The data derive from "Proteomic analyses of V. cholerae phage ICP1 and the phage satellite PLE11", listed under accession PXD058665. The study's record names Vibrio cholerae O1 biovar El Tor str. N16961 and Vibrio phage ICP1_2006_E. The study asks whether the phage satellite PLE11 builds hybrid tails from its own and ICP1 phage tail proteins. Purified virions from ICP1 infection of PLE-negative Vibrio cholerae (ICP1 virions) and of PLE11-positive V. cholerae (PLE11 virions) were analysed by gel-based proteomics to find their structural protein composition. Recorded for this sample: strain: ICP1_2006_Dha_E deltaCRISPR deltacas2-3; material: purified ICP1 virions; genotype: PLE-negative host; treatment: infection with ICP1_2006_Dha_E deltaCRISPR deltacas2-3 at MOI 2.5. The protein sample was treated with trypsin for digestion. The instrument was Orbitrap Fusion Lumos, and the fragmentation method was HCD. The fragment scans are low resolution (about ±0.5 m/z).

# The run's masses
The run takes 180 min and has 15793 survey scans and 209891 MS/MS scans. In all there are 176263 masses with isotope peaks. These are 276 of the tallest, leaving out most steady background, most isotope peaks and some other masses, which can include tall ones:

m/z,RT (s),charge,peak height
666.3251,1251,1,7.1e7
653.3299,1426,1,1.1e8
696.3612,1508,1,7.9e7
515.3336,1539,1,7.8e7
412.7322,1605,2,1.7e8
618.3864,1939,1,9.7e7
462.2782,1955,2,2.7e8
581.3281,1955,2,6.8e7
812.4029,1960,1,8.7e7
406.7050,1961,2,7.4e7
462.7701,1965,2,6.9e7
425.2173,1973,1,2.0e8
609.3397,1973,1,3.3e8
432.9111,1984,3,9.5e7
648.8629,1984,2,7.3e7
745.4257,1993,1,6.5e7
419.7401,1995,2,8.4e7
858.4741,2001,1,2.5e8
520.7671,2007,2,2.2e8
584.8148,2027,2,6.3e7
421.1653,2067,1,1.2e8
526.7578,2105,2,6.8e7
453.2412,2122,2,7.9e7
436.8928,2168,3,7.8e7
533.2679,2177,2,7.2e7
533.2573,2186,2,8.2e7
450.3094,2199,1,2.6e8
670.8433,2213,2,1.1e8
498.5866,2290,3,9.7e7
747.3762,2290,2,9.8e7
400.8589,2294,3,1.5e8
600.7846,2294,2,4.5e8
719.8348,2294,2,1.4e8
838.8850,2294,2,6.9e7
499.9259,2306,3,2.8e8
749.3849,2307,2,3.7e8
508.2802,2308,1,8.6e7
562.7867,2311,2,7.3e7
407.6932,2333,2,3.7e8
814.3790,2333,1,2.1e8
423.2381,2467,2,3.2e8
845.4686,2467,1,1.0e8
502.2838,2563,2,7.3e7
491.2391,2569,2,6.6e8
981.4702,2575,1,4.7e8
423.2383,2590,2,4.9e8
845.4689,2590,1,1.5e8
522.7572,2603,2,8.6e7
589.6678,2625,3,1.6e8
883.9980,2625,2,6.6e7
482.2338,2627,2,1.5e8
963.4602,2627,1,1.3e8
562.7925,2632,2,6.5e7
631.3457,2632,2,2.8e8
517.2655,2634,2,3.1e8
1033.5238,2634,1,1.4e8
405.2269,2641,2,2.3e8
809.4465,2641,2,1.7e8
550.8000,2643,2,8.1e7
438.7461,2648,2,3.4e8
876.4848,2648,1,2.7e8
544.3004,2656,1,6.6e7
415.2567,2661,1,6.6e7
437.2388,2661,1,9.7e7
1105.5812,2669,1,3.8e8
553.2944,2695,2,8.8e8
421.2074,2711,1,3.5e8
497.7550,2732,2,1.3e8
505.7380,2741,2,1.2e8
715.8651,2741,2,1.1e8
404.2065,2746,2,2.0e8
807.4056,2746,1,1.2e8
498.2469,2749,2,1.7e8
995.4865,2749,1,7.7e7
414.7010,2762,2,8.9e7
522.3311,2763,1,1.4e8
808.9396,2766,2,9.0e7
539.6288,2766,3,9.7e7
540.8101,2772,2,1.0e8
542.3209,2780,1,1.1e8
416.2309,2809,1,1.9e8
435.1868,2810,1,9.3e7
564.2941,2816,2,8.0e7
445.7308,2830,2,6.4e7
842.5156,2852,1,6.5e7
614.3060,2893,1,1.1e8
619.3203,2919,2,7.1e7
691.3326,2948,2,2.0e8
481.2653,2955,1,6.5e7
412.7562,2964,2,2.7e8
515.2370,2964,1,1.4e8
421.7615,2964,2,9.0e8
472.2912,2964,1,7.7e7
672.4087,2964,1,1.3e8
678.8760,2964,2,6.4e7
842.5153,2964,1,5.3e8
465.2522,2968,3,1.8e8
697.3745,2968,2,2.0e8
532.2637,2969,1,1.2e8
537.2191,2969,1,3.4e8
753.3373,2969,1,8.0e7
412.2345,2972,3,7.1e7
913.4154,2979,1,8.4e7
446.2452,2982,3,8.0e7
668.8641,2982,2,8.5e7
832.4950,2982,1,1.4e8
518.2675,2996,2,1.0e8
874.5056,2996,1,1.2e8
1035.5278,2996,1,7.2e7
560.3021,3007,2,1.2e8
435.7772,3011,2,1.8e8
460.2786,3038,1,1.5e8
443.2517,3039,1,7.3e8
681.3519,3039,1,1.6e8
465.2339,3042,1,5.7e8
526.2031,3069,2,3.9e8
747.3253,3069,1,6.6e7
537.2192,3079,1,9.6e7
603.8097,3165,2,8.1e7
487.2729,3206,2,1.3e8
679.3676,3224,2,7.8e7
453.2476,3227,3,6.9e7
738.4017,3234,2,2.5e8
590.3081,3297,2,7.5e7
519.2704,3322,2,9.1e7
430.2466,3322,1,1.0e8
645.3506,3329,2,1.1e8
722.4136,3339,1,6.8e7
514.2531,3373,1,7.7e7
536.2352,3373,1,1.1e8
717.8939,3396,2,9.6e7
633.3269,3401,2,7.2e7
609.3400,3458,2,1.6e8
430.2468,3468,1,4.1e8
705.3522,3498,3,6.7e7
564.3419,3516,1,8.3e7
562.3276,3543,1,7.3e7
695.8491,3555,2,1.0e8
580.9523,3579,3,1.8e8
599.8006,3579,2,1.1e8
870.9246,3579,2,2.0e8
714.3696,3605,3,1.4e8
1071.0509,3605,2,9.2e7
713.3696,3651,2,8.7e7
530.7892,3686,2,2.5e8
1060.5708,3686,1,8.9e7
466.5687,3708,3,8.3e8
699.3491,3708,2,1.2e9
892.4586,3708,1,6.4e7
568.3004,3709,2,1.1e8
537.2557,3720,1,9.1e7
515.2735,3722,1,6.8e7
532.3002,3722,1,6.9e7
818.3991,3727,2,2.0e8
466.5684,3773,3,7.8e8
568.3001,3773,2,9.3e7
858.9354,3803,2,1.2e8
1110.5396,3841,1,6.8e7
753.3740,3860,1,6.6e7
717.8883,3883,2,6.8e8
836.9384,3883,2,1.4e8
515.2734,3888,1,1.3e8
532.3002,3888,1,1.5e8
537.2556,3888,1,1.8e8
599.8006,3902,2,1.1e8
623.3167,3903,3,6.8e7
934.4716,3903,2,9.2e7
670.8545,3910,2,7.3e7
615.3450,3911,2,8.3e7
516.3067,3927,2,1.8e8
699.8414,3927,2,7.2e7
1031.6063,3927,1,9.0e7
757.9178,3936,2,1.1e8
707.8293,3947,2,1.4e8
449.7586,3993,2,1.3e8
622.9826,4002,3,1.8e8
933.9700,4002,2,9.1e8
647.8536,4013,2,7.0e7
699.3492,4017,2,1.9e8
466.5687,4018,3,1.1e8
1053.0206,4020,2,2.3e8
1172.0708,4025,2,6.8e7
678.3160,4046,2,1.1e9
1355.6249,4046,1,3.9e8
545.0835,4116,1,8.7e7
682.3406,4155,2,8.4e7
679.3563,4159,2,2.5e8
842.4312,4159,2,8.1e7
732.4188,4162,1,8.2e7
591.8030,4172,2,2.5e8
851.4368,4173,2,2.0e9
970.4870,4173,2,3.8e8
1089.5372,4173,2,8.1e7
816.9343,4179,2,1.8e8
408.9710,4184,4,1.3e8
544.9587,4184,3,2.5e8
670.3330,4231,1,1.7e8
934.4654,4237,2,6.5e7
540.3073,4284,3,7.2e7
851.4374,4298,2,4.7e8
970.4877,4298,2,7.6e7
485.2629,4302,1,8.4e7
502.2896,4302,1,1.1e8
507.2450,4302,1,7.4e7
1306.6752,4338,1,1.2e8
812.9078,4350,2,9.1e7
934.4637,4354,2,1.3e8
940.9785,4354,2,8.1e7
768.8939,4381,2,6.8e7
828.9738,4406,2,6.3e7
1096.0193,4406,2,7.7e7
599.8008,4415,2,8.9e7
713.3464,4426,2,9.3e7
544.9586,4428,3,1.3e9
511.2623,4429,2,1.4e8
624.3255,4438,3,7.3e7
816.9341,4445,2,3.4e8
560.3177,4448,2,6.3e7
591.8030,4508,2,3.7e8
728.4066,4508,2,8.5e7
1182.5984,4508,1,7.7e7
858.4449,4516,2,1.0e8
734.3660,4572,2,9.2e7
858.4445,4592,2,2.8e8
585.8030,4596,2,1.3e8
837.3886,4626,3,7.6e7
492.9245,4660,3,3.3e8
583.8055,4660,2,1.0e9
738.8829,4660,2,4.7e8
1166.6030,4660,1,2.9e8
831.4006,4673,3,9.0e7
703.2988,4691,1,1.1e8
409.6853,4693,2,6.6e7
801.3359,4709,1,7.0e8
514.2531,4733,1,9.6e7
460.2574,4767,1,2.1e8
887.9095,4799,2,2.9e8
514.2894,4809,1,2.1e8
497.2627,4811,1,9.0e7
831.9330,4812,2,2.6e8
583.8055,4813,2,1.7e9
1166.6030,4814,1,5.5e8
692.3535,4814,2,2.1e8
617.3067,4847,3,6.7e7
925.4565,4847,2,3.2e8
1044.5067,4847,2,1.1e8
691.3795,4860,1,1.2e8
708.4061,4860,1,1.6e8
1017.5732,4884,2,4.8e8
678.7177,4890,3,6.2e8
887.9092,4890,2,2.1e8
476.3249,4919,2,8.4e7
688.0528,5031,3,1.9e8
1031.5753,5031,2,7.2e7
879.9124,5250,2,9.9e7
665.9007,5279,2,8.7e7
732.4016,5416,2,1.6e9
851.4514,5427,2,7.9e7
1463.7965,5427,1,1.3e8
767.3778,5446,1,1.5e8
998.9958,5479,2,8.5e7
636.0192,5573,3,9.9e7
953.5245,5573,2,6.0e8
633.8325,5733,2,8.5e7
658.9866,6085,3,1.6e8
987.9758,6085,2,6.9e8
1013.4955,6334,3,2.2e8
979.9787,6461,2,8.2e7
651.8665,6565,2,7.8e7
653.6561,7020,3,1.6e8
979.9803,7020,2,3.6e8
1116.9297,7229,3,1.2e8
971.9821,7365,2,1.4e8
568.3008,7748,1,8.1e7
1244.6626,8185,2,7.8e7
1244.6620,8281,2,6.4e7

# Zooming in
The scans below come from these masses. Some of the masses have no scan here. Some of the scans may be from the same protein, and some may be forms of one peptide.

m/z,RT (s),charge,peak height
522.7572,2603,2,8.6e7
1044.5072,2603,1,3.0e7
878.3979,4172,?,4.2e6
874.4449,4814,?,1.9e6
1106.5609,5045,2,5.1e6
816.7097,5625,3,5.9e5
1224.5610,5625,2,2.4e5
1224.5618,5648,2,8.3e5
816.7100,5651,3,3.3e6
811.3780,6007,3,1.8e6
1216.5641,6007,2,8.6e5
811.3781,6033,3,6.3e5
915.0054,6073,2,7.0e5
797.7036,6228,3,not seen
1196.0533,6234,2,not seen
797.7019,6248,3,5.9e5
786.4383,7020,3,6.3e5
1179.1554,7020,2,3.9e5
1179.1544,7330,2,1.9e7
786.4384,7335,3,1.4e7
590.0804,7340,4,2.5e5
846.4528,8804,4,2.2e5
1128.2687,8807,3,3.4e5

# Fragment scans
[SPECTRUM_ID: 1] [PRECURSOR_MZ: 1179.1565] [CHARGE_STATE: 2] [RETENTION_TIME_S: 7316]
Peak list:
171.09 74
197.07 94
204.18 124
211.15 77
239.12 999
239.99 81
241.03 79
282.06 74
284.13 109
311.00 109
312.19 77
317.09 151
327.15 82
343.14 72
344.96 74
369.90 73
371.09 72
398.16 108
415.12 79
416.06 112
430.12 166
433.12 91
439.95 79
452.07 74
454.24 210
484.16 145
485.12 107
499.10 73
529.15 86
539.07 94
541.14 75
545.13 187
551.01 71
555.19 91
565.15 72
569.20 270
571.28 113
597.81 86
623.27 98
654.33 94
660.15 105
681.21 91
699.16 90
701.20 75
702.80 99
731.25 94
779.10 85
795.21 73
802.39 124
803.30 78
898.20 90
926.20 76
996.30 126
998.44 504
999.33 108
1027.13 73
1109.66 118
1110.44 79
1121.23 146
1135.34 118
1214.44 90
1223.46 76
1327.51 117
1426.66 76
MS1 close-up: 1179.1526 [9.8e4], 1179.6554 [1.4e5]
Assignments:
b2	171.09
y2	204.18
y3	317.09
b4-H2O	327.15
b4	344.96
b5-H2O	398.16
b5	416.06
y4	430.12
b6	529.15
y5	545.13
y6	660.15
b8-H2O	699.16
y7	731.25
y8	802.39
y8 isotope	803.30
y10	998.44
y10 isotope	999.33
y12	1214.44
y13	1327.51
y14	1426.66
ID: VASSALSTLTVLTDPVAADDLLGK, probability 0.99
Source protein: Conserved structural protein (ORF84, F1D1A6, Vibrio phage ICP1)

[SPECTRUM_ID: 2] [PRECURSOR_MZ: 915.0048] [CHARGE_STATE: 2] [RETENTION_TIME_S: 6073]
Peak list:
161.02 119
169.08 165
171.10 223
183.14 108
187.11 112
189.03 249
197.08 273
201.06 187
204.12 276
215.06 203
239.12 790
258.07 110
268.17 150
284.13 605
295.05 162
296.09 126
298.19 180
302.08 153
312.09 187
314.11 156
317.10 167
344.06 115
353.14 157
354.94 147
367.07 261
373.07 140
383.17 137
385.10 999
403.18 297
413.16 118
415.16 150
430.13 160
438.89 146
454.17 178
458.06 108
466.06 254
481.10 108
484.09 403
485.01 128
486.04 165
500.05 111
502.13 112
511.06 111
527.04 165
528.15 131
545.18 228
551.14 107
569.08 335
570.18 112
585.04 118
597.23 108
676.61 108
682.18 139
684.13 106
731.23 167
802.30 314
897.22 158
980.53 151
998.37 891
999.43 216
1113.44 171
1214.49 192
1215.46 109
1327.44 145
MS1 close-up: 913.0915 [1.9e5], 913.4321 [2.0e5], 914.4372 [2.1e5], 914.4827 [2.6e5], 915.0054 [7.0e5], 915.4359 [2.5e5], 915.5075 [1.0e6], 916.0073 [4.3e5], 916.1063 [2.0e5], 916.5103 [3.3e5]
Against scan 1, the neutral mass is about 528.30 Da lighter. The peaks in common include that scan's y2, y3, y4, y5, y7, y8, y10 and y12.
Assignments:
a2	161.02
b2	189.03
y2	204.12
b3-H2O	284.13
b3	302.08
y3	317.10
b4-H2O	385.10
b4	403.18
y4-NH3	413.16
y4	430.13
b5-H2O	484.09
b5-H2O isotope	485.01
b5	502.13
y5	545.18
b6-H2O	597.23
y7	731.23
y8	802.30
y10	998.37
y10 isotope	999.43
y11	1113.44
y12	1214.49
y12 isotope	1215.46
ID: STLTVLTDPVAADDLLGK, probability 0.99
Source protein: Conserved structural protein (ORF84, F1D1A6, Vibrio phage ICP1)

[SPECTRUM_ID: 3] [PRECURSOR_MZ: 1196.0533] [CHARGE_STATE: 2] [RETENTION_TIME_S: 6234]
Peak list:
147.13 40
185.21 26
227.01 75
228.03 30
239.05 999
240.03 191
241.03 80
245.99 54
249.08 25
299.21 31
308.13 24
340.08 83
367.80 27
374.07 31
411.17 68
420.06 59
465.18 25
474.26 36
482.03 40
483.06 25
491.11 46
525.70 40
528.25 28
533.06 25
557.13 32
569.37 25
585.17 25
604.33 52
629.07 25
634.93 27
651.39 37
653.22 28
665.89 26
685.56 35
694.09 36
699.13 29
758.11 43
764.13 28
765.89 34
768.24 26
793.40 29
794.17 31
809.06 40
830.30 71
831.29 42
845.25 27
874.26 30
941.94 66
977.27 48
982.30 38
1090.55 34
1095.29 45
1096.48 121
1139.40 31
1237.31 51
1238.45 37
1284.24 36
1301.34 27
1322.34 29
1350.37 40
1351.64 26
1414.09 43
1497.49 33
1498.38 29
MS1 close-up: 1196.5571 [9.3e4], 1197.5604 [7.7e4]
Assignments:
y2	245.99
b2	249.08
y4	420.06
y5	491.11
y6	604.33
b6	758.11
y8	830.30
y8 isotope	831.29
a7	845.25
y9	977.27
y10	1090.55
b11-NH3	1284.24
b11	1301.34
ID: TM[Oxidation]GEWHDQADNIFPELAACVK, probability 0.98
Source protein: Conserved structural protein (ORF84, F1D1A6, Vibrio phage ICP1)

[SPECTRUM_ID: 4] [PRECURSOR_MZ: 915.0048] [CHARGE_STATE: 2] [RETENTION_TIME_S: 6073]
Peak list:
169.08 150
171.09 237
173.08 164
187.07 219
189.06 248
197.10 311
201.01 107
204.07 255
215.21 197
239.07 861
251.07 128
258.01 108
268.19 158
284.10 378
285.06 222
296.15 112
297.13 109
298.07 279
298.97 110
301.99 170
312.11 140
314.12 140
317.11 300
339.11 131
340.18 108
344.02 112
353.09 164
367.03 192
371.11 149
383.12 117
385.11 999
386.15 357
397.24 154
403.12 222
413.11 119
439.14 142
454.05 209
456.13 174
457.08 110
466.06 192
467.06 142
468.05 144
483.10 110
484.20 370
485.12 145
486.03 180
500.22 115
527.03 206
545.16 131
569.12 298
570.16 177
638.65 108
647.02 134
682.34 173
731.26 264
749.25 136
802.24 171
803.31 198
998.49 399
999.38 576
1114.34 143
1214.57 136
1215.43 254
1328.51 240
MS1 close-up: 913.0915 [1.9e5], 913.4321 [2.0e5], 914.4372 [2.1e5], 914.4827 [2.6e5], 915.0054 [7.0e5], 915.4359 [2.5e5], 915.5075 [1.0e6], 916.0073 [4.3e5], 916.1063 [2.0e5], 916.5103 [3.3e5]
Same precursor as scan 2 and at about the same time. Recurring here: scan 2's b4, y2, y3, y5, y7, y8, y10 and y12.
Assignments:
b2-H2O	171.09
y2-NH3	187.07
b2	189.06
y2	204.07
b3-H2O	284.10
b3	301.99
y3	317.11
b4-H2O	385.11
b4-H2O isotope	386.15
b4	403.12
b5-H2O	484.20
b5-H2O isotope	485.12
y5	545.16
y7	731.26
y8	802.24
a8	803.31
y10	998.49
y12	1214.57
ID: STLTVLTDPVAADDLLGK, probability 0.99
Source protein: Conserved structural protein (ORF84, F1D1A6, Vibrio phage ICP1)

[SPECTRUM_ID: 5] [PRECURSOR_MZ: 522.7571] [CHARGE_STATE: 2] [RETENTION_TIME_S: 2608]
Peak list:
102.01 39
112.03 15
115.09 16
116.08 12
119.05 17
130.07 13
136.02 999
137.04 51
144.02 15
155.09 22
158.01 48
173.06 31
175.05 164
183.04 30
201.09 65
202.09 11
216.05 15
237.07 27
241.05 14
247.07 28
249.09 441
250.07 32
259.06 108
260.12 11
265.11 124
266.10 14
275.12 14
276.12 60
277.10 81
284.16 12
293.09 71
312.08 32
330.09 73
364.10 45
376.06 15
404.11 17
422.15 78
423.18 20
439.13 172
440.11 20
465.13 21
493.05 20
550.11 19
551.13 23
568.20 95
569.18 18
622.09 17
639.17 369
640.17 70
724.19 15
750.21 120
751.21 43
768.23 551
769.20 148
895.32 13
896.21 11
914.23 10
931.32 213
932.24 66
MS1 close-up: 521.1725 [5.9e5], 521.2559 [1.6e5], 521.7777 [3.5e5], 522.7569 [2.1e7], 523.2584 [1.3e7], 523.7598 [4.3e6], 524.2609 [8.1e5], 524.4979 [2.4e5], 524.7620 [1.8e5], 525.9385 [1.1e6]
Assignments:
imm. Y	136.02
y1-NH3	158.01
y1	175.05
a2	249.09
b2-H2O or y2-NH3	259.06
y2	276.12
b2	277.10
y3-NH3	422.15
y3-NH3 isotope	423.18
y3	439.13
y3 isotope	440.11
y4-NH3	551.13
y4	568.20
y4 isotope	569.18
y5	639.17
y5 isotope	640.17
y6-H2O	750.21
y6	768.23
y7	931.32
y7 isotope	932.24
ID: LYEAEYTR, probability 0.99
Source protein: Conserved structural protein (ORF84, F1D1A6, Vibrio phage ICP1)

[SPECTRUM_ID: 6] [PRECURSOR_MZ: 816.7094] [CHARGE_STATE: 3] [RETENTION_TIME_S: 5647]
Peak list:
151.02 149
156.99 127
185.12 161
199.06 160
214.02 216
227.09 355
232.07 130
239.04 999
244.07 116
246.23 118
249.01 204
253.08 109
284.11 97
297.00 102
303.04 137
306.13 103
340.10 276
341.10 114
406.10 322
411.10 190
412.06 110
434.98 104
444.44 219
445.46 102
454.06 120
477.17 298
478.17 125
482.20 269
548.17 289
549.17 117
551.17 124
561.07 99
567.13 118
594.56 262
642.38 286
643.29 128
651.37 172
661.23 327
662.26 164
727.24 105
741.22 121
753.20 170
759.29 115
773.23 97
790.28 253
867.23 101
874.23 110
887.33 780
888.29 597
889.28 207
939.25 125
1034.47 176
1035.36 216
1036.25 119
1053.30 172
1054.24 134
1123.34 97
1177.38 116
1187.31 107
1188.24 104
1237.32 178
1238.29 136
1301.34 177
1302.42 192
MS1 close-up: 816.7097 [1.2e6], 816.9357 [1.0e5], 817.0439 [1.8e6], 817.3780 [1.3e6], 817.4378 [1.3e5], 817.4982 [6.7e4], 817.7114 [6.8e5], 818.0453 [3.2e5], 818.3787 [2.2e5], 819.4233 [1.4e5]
Relative to scan 3, the neutral mass is about 57.01 Da heavier. Recurring here: that scan's b2 and b11. Moved by the same mass: that scan's y4 to 477.17, y5 to 548.17, y6 to 661.23, y8 to 887.33, y9 to 1034.47.
Assignments:
y4++	239.04
b2	249.01
b3	306.13
y3	406.10
b4	434.98
y4	477.17
y4 isotope	478.17
y5	548.17
y5 isotope	549.17
b11++	651.37
y6	661.23
y6 isotope	662.26
y7	790.28
y8	887.33
y9	1034.47
b10	1187.31
b11	1301.34
ID: TM[Oxidation]GEWHDQADNIFPELAAC[Carbamidomethyl]VK, probability 0.99
Source protein: Conserved structural protein (ORF84, F1D1A6, Vibrio phage ICP1)

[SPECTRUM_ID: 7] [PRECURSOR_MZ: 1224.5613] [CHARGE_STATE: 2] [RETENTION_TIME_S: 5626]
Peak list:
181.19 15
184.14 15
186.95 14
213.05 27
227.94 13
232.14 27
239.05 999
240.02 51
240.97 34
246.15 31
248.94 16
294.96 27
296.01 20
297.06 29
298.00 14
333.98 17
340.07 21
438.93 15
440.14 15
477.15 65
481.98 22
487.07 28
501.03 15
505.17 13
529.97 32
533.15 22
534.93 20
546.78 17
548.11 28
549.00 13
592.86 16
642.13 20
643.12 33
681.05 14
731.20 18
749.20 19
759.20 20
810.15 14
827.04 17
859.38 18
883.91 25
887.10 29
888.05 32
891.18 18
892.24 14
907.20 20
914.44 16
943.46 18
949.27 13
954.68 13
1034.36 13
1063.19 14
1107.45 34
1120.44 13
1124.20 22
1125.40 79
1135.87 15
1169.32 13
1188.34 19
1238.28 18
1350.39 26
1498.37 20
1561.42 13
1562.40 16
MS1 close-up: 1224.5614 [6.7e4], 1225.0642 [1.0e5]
Relative to scan 3, this peptide measures about 57.02 Da heavier. The peaks in common include that scan's y2. Moved by the same mass: scan 3's y4 to 477.15, y5 to 548.11.
Assignments:
y2	246.15
y4	477.15
y5	548.11
y5 isotope	549.00
y6-H2O	643.12
ID: TM[Oxidation]GEWHDQADNIFPELAAC[Carbamidomethyl]VK, probability 0.90
Source protein: Conserved structural protein (ORF84, F1D1A6, Vibrio phage ICP1)

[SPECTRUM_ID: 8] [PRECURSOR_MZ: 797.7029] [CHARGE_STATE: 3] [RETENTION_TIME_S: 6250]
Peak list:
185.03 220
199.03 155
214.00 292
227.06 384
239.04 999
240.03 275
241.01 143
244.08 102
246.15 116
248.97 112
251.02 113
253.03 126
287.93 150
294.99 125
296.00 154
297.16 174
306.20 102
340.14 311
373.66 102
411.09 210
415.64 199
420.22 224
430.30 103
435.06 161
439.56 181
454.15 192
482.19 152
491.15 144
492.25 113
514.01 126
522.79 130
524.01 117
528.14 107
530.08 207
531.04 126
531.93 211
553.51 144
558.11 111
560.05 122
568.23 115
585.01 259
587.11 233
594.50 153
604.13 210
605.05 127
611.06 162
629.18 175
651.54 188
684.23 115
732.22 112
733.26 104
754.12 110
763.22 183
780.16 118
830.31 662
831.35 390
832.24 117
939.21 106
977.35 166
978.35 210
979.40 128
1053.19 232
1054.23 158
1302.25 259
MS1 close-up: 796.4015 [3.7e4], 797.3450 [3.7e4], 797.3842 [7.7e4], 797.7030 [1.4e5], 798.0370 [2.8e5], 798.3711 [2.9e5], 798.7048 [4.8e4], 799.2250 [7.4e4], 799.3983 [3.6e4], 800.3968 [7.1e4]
The same neutral mass as scan 3, in a different charge state and at about the same time. The peaks in common include that scan's b2, y2, y4, y5, y6, y8 and y9.
Assignments:
y2	246.15
b2	248.97
b3-H2O	287.93
b3	306.20
y8++	415.64
y4	420.22
b4	435.06
y5	491.15
y6	604.13
y8	830.31
y8 isotope	831.35
y9	977.35
ID: TM[Oxidation]GEWHDQADNIFPELAACVK, probability 0.99
Source protein: Conserved structural protein (ORF84, F1D1A6, Vibrio phage ICP1)

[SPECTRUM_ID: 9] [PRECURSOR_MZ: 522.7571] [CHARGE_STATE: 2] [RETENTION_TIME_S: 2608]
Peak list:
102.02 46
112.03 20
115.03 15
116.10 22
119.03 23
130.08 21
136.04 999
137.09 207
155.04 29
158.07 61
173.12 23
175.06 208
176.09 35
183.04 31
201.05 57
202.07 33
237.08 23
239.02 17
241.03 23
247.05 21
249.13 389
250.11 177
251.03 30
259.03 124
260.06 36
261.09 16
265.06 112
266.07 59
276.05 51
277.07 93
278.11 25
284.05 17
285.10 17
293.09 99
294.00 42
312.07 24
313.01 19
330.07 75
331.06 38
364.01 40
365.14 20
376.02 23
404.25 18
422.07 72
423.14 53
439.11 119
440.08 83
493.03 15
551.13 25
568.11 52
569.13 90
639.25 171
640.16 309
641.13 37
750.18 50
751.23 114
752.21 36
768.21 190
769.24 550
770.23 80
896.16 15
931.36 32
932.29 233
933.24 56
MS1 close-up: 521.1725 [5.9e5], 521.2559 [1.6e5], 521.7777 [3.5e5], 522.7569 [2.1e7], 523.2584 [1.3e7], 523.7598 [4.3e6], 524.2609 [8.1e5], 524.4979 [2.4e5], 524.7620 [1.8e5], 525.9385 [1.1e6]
Same precursor as scan 5 and at about the same time. Recurring here: scan 5's b2, y1, y2, y3, y4, y5, y6 and y7.
Assignments:
imm. Y	136.04
y1-NH3	158.07
y1	175.06
a2	249.13
b2-H2O or y2-NH3	259.03
y2	276.05
b2	277.07
y3-NH3	422.07
y3	439.11
y4-NH3	551.13
y4	568.11
y5	639.25
y6-H2O	750.18
b6-H2O or y6-NH3	751.23
y6	768.21
b6	769.24
b6 isotope	770.23
y7	931.36
ID: LYEAEYTR, probability 0.99
Source protein: Conserved structural protein (ORF84, F1D1A6, Vibrio phage ICP1)

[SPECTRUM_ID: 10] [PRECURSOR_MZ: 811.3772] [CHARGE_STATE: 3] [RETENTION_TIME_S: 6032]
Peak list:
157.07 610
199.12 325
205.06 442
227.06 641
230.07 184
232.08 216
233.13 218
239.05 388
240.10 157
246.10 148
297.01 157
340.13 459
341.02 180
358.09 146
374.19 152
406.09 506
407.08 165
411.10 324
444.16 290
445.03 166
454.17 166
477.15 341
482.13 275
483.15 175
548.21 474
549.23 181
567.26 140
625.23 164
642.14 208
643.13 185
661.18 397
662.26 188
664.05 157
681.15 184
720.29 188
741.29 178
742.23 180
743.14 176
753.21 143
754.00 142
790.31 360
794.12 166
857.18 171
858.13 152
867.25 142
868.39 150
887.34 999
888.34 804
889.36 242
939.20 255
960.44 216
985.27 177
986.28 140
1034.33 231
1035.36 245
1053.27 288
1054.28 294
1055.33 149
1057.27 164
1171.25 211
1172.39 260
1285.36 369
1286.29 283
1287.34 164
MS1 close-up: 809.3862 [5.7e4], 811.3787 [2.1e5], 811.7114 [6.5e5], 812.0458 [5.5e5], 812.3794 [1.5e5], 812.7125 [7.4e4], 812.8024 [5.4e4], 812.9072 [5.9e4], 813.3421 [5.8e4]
Relative to scan 6, the neutral mass is about 16.00 Da lighter. The peaks in common include that scan's y3, y4, y4++, y5, y6, y7, y8 and y9. Shifted by that mass: that scan's b2 to 233.13, b10 to 1171.25, b11 to 1285.36.
Assignments:
a2	205.06
b2	233.13
y4++	239.05
y2	246.10
y3	406.09
y3 isotope	407.08
y8++	444.16
y4	477.15
y5	548.21
y5 isotope	549.23
y6	661.18
y6 isotope	662.26
b6	742.23
y7	790.31
b7	857.18
y8	887.34
b8	985.27
b8 isotope	986.28
y9	1034.33
b10	1171.25
b11	1285.36
b11 isotope	1286.29
ID: TMGEWHDQADNIFPELAAC[Carbamidomethyl]VK, probability 0.99
Source protein: Conserved structural protein (ORF84, F1D1A6, Vibrio phage ICP1)

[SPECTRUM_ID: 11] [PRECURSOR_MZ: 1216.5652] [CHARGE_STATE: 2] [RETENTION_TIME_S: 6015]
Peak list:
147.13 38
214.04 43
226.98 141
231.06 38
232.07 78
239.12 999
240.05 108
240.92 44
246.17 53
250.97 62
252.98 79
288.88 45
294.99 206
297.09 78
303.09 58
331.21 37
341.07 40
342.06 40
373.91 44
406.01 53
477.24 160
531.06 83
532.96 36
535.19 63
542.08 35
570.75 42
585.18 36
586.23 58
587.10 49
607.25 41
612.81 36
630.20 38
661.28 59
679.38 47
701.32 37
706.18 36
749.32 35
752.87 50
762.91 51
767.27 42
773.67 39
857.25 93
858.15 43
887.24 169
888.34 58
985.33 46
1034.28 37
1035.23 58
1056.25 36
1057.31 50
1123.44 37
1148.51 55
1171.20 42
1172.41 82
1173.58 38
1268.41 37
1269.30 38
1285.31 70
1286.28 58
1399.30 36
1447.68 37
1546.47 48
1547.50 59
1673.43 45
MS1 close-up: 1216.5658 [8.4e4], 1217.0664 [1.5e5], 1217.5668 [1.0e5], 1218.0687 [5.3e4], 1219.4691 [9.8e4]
Same neutral mass as scan 10, at another charge and at about the same time. The peaks in common include scan 10's b10, b11, y2, y3, y4, y6, y8 and y9.
Assignments:
y1	147.13
y2	246.17
y3	406.01
y4	477.24
y5-NH3	531.06
y6	661.28
b7	857.25
b7 isotope	858.15
y8	887.24
y8 isotope	888.34
b8	985.33
y9	1034.28
b9	1056.25
b10	1171.20
b11-NH3	1268.41
b11	1285.31
b11 isotope	1286.28
y13	1447.68
ID: TMGEWHDQADNIFPELAAC[Carbamidomethyl]VK, probability 0.99
Source protein: Conserved structural protein (ORF84, F1D1A6, Vibrio phage ICP1)

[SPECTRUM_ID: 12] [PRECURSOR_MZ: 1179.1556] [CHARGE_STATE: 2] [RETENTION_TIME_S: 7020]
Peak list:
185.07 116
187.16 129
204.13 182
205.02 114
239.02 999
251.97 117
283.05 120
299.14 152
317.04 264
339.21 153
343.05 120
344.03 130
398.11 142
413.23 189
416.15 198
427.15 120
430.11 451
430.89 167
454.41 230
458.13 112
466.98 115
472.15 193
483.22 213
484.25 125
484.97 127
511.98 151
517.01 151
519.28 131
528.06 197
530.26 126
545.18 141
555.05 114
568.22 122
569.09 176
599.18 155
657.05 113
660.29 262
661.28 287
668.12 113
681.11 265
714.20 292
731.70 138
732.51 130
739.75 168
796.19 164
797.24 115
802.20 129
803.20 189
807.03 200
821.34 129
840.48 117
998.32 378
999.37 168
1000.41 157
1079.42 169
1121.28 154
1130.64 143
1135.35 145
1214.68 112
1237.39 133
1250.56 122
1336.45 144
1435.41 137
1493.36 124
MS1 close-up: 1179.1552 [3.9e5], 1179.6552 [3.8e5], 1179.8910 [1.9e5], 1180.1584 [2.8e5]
The same precursor as scan 1, but 5 min earlier. Shared peaks include scan 1's b5, y2, y4, y5, y6, y8, y10 and y12.
Assignments:
y2	204.13
y3-H2O	299.14
y3 or a4	317.04
b5-H2O	398.11
y4-NH3	413.23
b5	416.15
y4	430.11
y5	545.18
y6	660.29
y7-NH3 or y14++	714.20
y8	802.20
y10	998.32
y10 isotope	999.37
y12	1214.68
ID: VASSALSTLTVLTDPVAADDLLGK, probability 0.99
Source protein: Conserved structural protein (ORF84, F1D1A6, Vibrio phage ICP1)

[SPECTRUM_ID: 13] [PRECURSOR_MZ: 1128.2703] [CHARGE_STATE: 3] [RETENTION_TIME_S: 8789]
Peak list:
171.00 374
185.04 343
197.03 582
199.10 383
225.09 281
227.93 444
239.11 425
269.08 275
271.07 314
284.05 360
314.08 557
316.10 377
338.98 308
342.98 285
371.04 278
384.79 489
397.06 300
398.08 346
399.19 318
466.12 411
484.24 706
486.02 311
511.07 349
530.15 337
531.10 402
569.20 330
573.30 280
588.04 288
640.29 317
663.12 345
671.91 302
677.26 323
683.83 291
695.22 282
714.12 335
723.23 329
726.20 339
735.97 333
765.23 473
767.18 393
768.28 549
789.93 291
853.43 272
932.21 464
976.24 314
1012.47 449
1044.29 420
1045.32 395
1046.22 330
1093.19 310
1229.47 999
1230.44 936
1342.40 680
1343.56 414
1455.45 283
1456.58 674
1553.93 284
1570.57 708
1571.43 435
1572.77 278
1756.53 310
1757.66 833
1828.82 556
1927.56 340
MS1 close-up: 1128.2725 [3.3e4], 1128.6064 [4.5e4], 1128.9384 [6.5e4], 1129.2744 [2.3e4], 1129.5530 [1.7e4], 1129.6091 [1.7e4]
Against scan 1, this peptide measures about 1025.49 Da heavier. Recurring here: that scan's b2. Shifted by that mass: scan 1's y2 to 1229.47 (y10 here), y3 to 1342.40 (y11 here), y4 to 1455.45 (y12 here), y5 to 1570.57 (y13 here), y7 to 1756.53 (y15 here).
Assignments:
b2	171.00
y6++	384.79
y7++ or b10++	466.12
b6-H2O	511.07
a7	588.04
y11++	671.91
y6	768.28
y18++	1012.47
y8	1044.29
y10	1229.47
y10 isotope	1230.44
y11	1342.40
y11 isotope	1343.56
y12	1455.45
b15	1456.58
b30++ or y29-H2O++	1553.93
y13	1570.57
y13 isotope	1571.43
y15	1756.53
ID: VASSALSTLTVLTDPVAADDLLGKLYEAEYTR, probability 0.90
Source protein: Conserved structural protein (ORF84, F1D1A6, Vibrio phage ICP1)

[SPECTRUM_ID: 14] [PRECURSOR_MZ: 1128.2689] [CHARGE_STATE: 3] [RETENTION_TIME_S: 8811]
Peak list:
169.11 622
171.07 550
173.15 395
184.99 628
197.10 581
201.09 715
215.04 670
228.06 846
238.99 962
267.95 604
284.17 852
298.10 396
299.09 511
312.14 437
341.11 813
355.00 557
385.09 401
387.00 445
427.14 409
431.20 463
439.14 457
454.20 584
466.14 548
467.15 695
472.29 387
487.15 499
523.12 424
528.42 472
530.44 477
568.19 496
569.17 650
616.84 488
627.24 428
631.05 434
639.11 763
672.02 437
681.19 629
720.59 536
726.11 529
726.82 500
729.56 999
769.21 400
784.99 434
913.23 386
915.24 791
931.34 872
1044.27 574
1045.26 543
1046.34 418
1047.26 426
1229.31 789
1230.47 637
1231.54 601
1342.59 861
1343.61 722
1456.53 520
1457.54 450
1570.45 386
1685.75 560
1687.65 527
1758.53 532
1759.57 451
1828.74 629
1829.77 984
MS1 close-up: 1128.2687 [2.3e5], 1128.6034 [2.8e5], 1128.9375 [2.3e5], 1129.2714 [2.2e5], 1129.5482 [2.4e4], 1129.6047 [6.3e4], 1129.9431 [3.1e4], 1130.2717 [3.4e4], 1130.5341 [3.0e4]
The same precursor as scan 13 and at about the same time. The peaks in common include that scan's b2, b15, y8, y10, y11 and y13.
Assignments:
b2	171.07
y3	439.14
y4	568.19
y5	639.11
y7 or b10	931.34
y8	1044.27
y10	1229.31
y10 isotope	1230.47
y11	1342.59
y11 isotope	1343.61
b15	1456.53
b15 isotope	1457.54
y13	1570.45
y14	1685.75
ID: VASSALSTLTVLTDPVAADDLLGKLYEAEYTR, probability 0.90
Source protein: Conserved structural protein (ORF84, F1D1A6, Vibrio phage ICP1)

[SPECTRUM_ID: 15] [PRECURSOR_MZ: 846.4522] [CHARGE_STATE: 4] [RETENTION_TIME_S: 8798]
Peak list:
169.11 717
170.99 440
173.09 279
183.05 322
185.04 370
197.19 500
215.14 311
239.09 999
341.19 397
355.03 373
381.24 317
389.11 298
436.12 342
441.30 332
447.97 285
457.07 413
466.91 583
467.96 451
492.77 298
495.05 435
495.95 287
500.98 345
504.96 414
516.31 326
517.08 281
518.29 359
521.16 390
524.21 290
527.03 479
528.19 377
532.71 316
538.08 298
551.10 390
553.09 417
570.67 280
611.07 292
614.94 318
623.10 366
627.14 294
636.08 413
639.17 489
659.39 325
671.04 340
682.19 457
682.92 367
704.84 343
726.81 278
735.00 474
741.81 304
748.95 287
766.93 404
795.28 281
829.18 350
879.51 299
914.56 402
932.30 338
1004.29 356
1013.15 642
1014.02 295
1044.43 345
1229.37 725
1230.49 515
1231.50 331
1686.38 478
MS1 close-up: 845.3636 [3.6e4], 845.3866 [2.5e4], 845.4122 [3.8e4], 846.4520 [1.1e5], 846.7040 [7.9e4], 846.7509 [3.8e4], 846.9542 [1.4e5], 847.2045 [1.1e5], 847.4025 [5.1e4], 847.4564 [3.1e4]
Same neutral mass as scan 14, at another charge and at about the same time. The peaks in common include that scan's b2, y5, y8 and y10.
Assignments:
b2	170.99
b4++	173.09
y5	639.17
y16++	914.56
y8	1044.43
y10	1229.37
y10 isotope	1230.49
ID: VASSALSTLTVLTDPVAADDLLGKLYEAEYTR, probability 0.90
Source protein: Conserved structural protein (ORF84, F1D1A6, Vibrio phage ICP1)

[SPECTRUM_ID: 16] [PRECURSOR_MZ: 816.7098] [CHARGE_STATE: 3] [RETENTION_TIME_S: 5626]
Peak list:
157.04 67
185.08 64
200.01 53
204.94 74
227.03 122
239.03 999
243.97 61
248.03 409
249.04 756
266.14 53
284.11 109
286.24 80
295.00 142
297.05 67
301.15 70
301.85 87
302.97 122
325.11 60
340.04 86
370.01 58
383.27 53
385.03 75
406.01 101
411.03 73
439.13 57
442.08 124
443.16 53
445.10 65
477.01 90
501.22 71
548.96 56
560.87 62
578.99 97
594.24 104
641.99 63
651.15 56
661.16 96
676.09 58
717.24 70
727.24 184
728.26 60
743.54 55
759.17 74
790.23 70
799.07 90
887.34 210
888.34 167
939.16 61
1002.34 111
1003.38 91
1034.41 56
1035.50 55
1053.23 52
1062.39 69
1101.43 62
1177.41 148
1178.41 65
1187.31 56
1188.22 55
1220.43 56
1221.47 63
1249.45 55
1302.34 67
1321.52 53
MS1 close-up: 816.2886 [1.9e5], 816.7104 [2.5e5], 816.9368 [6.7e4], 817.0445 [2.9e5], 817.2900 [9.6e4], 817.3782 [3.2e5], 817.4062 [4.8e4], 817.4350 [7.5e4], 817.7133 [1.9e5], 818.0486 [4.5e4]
Same precursor as scan 6 and at about the same time. Recurring here: scan 6's b11++, y3, y4, y4++, y6, y7, y8 and y9.
Assignments:
y4++	239.03
b2	249.04
y3	406.01
y4	477.01
b8++	501.22
b10++	594.24
b11++	651.15
y6	661.16
y7	790.23
y8	887.34
y9	1034.41
b10	1187.31
ID: TM[Oxidation]GEWHDQADNIFPELAAC[Carbamidomethyl]VK, probability 0.99
Source protein: Conserved structural protein (ORF84, F1D1A6, Vibrio phage ICP1)

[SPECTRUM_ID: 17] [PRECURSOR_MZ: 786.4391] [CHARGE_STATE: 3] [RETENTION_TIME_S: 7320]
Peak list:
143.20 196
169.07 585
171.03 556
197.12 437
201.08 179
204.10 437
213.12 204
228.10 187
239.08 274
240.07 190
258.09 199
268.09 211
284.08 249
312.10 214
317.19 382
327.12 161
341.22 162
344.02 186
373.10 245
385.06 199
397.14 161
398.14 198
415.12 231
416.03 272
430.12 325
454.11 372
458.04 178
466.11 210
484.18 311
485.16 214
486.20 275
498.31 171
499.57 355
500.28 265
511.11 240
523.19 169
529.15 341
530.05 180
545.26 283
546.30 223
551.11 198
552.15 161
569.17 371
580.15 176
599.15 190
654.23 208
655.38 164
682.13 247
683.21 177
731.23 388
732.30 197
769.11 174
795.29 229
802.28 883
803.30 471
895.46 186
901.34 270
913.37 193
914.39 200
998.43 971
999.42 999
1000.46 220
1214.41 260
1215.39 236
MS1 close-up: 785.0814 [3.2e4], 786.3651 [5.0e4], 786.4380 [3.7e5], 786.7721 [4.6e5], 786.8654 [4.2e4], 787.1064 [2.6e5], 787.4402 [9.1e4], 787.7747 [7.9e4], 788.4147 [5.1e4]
Same neutral mass as scan 12, in a different charge state, but 5 min later. The peaks in common include that scan's b5, y2, y4, y5, y8, y10 and y12.
Assignments:
b2	171.03
y2	204.10
b3	258.09
y3	317.19
b4-H2O	327.12
b5-H2O	398.14
b5	416.03
y4	430.12
y10++	499.57
b6-H2O	511.11
b6	529.15
y5	545.26
y7	731.23
y7 isotope	732.30
y8	802.28
y8 isotope	803.30
y9	901.34
b10-H2O	913.37
y10	998.43
y12	1214.41
y12 isotope	1215.39
ID: VASSALSTLTVLTDPVAADDLLGK, probability 0.99
Source protein: Conserved structural protein (ORF84, F1D1A6, Vibrio phage ICP1)

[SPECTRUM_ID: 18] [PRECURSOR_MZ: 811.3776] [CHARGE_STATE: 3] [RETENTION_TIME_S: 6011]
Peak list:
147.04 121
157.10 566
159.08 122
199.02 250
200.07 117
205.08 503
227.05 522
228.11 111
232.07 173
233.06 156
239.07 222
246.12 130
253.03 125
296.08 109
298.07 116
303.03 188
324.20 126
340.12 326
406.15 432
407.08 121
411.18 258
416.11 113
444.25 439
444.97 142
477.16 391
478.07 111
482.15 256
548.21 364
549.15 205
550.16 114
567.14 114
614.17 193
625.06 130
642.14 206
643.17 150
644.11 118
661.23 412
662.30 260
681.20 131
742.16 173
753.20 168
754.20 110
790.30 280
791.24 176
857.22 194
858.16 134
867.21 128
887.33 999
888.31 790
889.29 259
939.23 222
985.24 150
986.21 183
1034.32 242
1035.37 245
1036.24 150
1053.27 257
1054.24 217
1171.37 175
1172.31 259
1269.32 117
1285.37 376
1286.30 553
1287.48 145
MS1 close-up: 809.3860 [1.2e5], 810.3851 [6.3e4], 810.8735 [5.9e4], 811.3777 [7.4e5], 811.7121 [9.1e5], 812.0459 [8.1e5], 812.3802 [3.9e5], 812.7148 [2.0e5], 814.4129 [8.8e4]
The same precursor as scan 10 and at about the same time. Recurring here: that scan's y4, y4++, y5, y6, y7, y8, y8++ and y9.
Assignments:
y1	147.04
imm. W	159.08
a2	205.08
y4++	239.07
y2	246.12
y3	406.15
y3 isotope	407.08
y8++	444.25
y4	477.16
y4 isotope	478.07
y5	548.21
y6	661.23
b6	742.16
y7	790.30
y7 isotope	791.24
b7	857.22
b7 isotope	858.16
y8	887.33
b8	985.24
y9	1034.32
b10	1171.37
b11	1285.37
ID: TMGEWHDQADNIFPELAAC[Carbamidomethyl]VK, probability 0.99
Source protein: Conserved structural protein (ORF84, F1D1A6, Vibrio phage ICP1)

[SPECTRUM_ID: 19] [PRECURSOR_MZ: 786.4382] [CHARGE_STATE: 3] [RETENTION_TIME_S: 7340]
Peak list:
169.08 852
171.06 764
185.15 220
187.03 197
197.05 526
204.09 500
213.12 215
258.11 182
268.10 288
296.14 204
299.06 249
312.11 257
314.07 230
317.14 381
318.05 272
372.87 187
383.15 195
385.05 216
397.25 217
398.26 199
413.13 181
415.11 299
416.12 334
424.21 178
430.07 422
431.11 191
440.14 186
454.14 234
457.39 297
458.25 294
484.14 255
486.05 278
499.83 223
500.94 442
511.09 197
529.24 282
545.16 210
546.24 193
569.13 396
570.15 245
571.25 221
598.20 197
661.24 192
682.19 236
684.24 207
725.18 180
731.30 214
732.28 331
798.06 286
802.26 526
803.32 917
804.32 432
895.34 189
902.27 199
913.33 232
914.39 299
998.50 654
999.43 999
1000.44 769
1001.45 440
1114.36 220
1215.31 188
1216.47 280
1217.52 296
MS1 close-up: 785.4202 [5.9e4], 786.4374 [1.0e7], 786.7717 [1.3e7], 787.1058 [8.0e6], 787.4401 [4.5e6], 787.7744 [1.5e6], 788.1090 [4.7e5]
Same precursor as scan 17 and at about the same time. Shared peaks include that scan's y2, y3, y4, y5, y7, y8, y10 and y10++.
Assignments:
b2	171.06
y2-NH3	187.03
y2	204.09
b3	258.11
y3	317.14
b5	416.12
y4	430.07
y10++	499.83
b6	529.24
y5	545.16
y7	731.30
y8	802.26
y10	998.50
ID: VASSALSTLTVLTDPVAADDLLGK, probability 0.90
Source protein: Conserved structural protein (ORF84, F1D1A6, Vibrio phage ICP1)

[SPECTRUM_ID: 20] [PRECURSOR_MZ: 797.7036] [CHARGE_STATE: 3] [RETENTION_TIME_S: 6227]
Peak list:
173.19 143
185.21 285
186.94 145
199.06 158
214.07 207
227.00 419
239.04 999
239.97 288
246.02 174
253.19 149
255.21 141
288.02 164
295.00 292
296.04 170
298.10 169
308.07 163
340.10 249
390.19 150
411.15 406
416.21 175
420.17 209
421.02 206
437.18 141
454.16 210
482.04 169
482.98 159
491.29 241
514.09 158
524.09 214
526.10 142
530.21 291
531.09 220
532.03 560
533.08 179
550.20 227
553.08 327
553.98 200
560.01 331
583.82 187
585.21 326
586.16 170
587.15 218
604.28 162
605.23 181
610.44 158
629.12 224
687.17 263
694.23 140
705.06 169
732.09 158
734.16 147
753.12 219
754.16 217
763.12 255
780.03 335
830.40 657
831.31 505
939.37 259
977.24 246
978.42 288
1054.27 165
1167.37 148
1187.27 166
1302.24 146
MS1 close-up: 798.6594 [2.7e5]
Same precursor as scan 8 and at about the same time. Recurring here: that scan's y2, y4, y5, y6 and y8.
Assignments:
y2	246.02
b3-H2O	288.02
y4	420.17
b7++	437.18
y5	491.29
b10-H2O++ or y16-H2O+++	585.21
y6	604.28
y8	830.40
b10	1187.27
ID: TM[Oxidation]GEWHDQADNIFPELAACVK, probability 0.70; alternatively something unlisted, probability 0.30
Source protein: Conserved structural protein (ORF84, F1D1A6, Vibrio phage ICP1), if the peptide is right

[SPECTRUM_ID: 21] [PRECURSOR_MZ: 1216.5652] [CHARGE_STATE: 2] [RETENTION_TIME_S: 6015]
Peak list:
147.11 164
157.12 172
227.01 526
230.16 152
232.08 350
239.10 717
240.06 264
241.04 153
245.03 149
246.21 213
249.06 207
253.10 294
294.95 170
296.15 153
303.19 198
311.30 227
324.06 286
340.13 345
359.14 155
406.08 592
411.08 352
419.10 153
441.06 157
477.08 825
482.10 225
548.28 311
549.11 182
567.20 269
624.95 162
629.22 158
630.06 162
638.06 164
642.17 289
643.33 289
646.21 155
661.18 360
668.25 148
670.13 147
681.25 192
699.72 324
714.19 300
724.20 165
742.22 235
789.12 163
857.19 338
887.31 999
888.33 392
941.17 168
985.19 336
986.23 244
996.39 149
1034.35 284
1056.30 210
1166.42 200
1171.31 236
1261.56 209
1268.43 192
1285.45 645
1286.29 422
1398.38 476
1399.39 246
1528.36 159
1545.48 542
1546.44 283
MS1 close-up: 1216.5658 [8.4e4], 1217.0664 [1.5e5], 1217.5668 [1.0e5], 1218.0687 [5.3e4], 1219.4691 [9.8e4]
The same precursor as scan 11 and at about the same time. The peaks in common include scan 11's b9, b10, b11, y3, y4, y6, y8 and y9.
Assignments:
y3	406.08
b4	419.10
y4	477.08
y5	548.28
y6	661.18
b12++	699.72
a6	714.19
b6-H2O or y13++	724.20
b6	742.22
b7	857.19
y8	887.31
y8 isotope	888.33
b8	985.19
b8 isotope	986.23
y9	1034.35
b9	1056.30
y20++	1166.42
b10	1171.31
y11	1261.56
b11	1285.45
b11 isotope	1286.29
b12	1398.38
b12 isotope	1399.39
b13	1545.48
b13 isotope	1546.44
ID: TMGEWHDQADNIFPELAAC[Carbamidomethyl]VK, probability 0.99
Source protein: Conserved structural protein (ORF84, F1D1A6, Vibrio phage ICP1)

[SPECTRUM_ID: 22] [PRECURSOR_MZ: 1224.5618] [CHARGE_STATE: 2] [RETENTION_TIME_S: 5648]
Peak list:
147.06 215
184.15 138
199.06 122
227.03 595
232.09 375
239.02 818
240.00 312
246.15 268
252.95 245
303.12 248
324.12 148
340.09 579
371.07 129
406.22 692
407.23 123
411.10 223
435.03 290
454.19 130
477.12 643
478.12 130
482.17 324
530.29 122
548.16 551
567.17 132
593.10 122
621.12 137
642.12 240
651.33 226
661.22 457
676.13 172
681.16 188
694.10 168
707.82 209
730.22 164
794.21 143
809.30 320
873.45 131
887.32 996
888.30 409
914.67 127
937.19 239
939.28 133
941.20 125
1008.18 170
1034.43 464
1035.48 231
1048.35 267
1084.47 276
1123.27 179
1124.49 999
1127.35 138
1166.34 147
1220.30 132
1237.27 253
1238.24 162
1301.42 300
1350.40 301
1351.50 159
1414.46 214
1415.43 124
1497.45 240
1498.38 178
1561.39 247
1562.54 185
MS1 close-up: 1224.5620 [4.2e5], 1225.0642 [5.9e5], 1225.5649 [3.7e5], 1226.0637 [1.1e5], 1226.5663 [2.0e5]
The same precursor as scan 7 and at about the same time. Shared peaks include scan 7's y2, y4 and y5.
Assignments:
y1	147.06
y2	246.15
y3	406.22
y3 isotope	407.23
b4	435.03
y4	477.12
y4 isotope	478.12
y5	548.16
a5	593.10
b5	621.12
b11++	651.33
y6	661.22
b12++	707.82
a6	730.22
y8	887.32
y8 isotope	888.30
y9	1034.43
y9 isotope	1035.48
b11	1301.42
b12	1414.46
b12 isotope	1415.43
b13	1561.39
b13 isotope	1562.54
ID: TM[Oxidation]GEWHDQADNIFPELAAC[Carbamidomethyl]VK, probability 0.99
Source protein: Conserved structural protein (ORF84, F1D1A6, Vibrio phage ICP1)

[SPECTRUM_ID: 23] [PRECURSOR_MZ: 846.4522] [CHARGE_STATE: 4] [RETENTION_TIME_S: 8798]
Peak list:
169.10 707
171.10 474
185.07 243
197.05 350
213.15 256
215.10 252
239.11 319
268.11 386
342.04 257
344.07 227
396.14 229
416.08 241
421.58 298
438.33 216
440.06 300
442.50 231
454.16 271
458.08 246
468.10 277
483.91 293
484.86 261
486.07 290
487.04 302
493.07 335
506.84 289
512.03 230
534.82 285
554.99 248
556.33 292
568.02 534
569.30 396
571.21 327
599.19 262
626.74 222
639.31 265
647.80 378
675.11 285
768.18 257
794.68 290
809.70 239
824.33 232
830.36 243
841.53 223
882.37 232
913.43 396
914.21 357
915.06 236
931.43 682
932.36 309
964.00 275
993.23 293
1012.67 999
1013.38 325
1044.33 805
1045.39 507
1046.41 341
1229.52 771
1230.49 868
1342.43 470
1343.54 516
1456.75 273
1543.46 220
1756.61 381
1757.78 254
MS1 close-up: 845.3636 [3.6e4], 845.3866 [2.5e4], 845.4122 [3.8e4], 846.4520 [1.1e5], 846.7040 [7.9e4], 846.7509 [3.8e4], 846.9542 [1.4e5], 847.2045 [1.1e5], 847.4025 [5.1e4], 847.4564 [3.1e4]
The same precursor as scan 15 and at about the same time. The peaks in common include that scan's b2, y5, y8 and y10.
Assignments:
b2	171.10
b5	416.08
y4	568.02
y5	639.31
y6	768.18
b9	830.36
y7 or b10	931.43
y17++	964.00
y18++	1012.67
y8	1044.33
y8 isotope	1045.39
y10	1229.52
y11	1342.43
b15	1456.75
y15	1756.61
y15 isotope	1757.78
ID: VASSALSTLTVLTDPVAADDLLGKLYEAEYTR, probability 0.99
Source protein: Conserved structural protein (ORF84, F1D1A6, Vibrio phage ICP1)

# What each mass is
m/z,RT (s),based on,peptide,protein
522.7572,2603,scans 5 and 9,LYEAEYTR,ORF84
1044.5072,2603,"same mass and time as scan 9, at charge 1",LYEAEYTR,ORF84
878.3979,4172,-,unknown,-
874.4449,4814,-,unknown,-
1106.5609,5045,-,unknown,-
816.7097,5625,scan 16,TM[Oxidation]GEWHDQADNIFPELAAC[Carbamidomethyl]VK,ORF84
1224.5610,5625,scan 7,TM[Oxidation]GEWHDQADNIFPELAAC[Carbamidomethyl]VK,ORF84
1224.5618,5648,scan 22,TM[Oxidation]GEWHDQADNIFPELAAC[Carbamidomethyl]VK,ORF84
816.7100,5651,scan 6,TM[Oxidation]GEWHDQADNIFPELAAC[Carbamidomethyl]VK,ORF84
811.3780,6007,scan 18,TMGEWHDQADNIFPELAAC[Carbamidomethyl]VK,ORF84
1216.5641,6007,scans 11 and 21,TMGEWHDQADNIFPELAAC[Carbamidomethyl]VK,ORF84
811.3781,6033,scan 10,TMGEWHDQADNIFPELAAC[Carbamidomethyl]VK,ORF84
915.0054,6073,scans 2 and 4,STLTVLTDPVAADDLLGK,ORF84
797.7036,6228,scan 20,TM[Oxidation]GEWHDQADNIFPELAACVK (uncertain),"ORF84, if the peptide is right"
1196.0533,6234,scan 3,TM[Oxidation]GEWHDQADNIFPELAACVK,ORF84
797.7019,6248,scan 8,TM[Oxidation]GEWHDQADNIFPELAACVK,ORF84
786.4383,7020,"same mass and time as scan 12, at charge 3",VASSALSTLTVLTDPVAADDLLGK,ORF84
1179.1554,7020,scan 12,VASSALSTLTVLTDPVAADDLLGK,ORF84
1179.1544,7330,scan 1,VASSALSTLTVLTDPVAADDLLGK,ORF84
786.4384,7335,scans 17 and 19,VASSALSTLTVLTDPVAADDLLGK,ORF84
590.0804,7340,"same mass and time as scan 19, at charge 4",VASSALSTLTVLTDPVAADDLLGK,ORF84
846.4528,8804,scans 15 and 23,VASSALSTLTVLTDPVAADDLLGKLYEAEYTR,ORF84
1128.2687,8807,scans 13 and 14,VASSALSTLTVLTDPVAADDLLGKLYEAEYTR,ORF84

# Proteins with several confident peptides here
- Scans 1, 2, 3, 4, 5, 6, 7, 8, 9, 10, 11, 12, 13, 14, 15, 16, 17, 18, 19, 21, 22 and 23: 5 peptides of Conserved structural protein (ORF84, F1D1A6, Vibrio phage ICP1). These scans cover residues 234-286 of its 463 residues. Scan 20 may belong here too.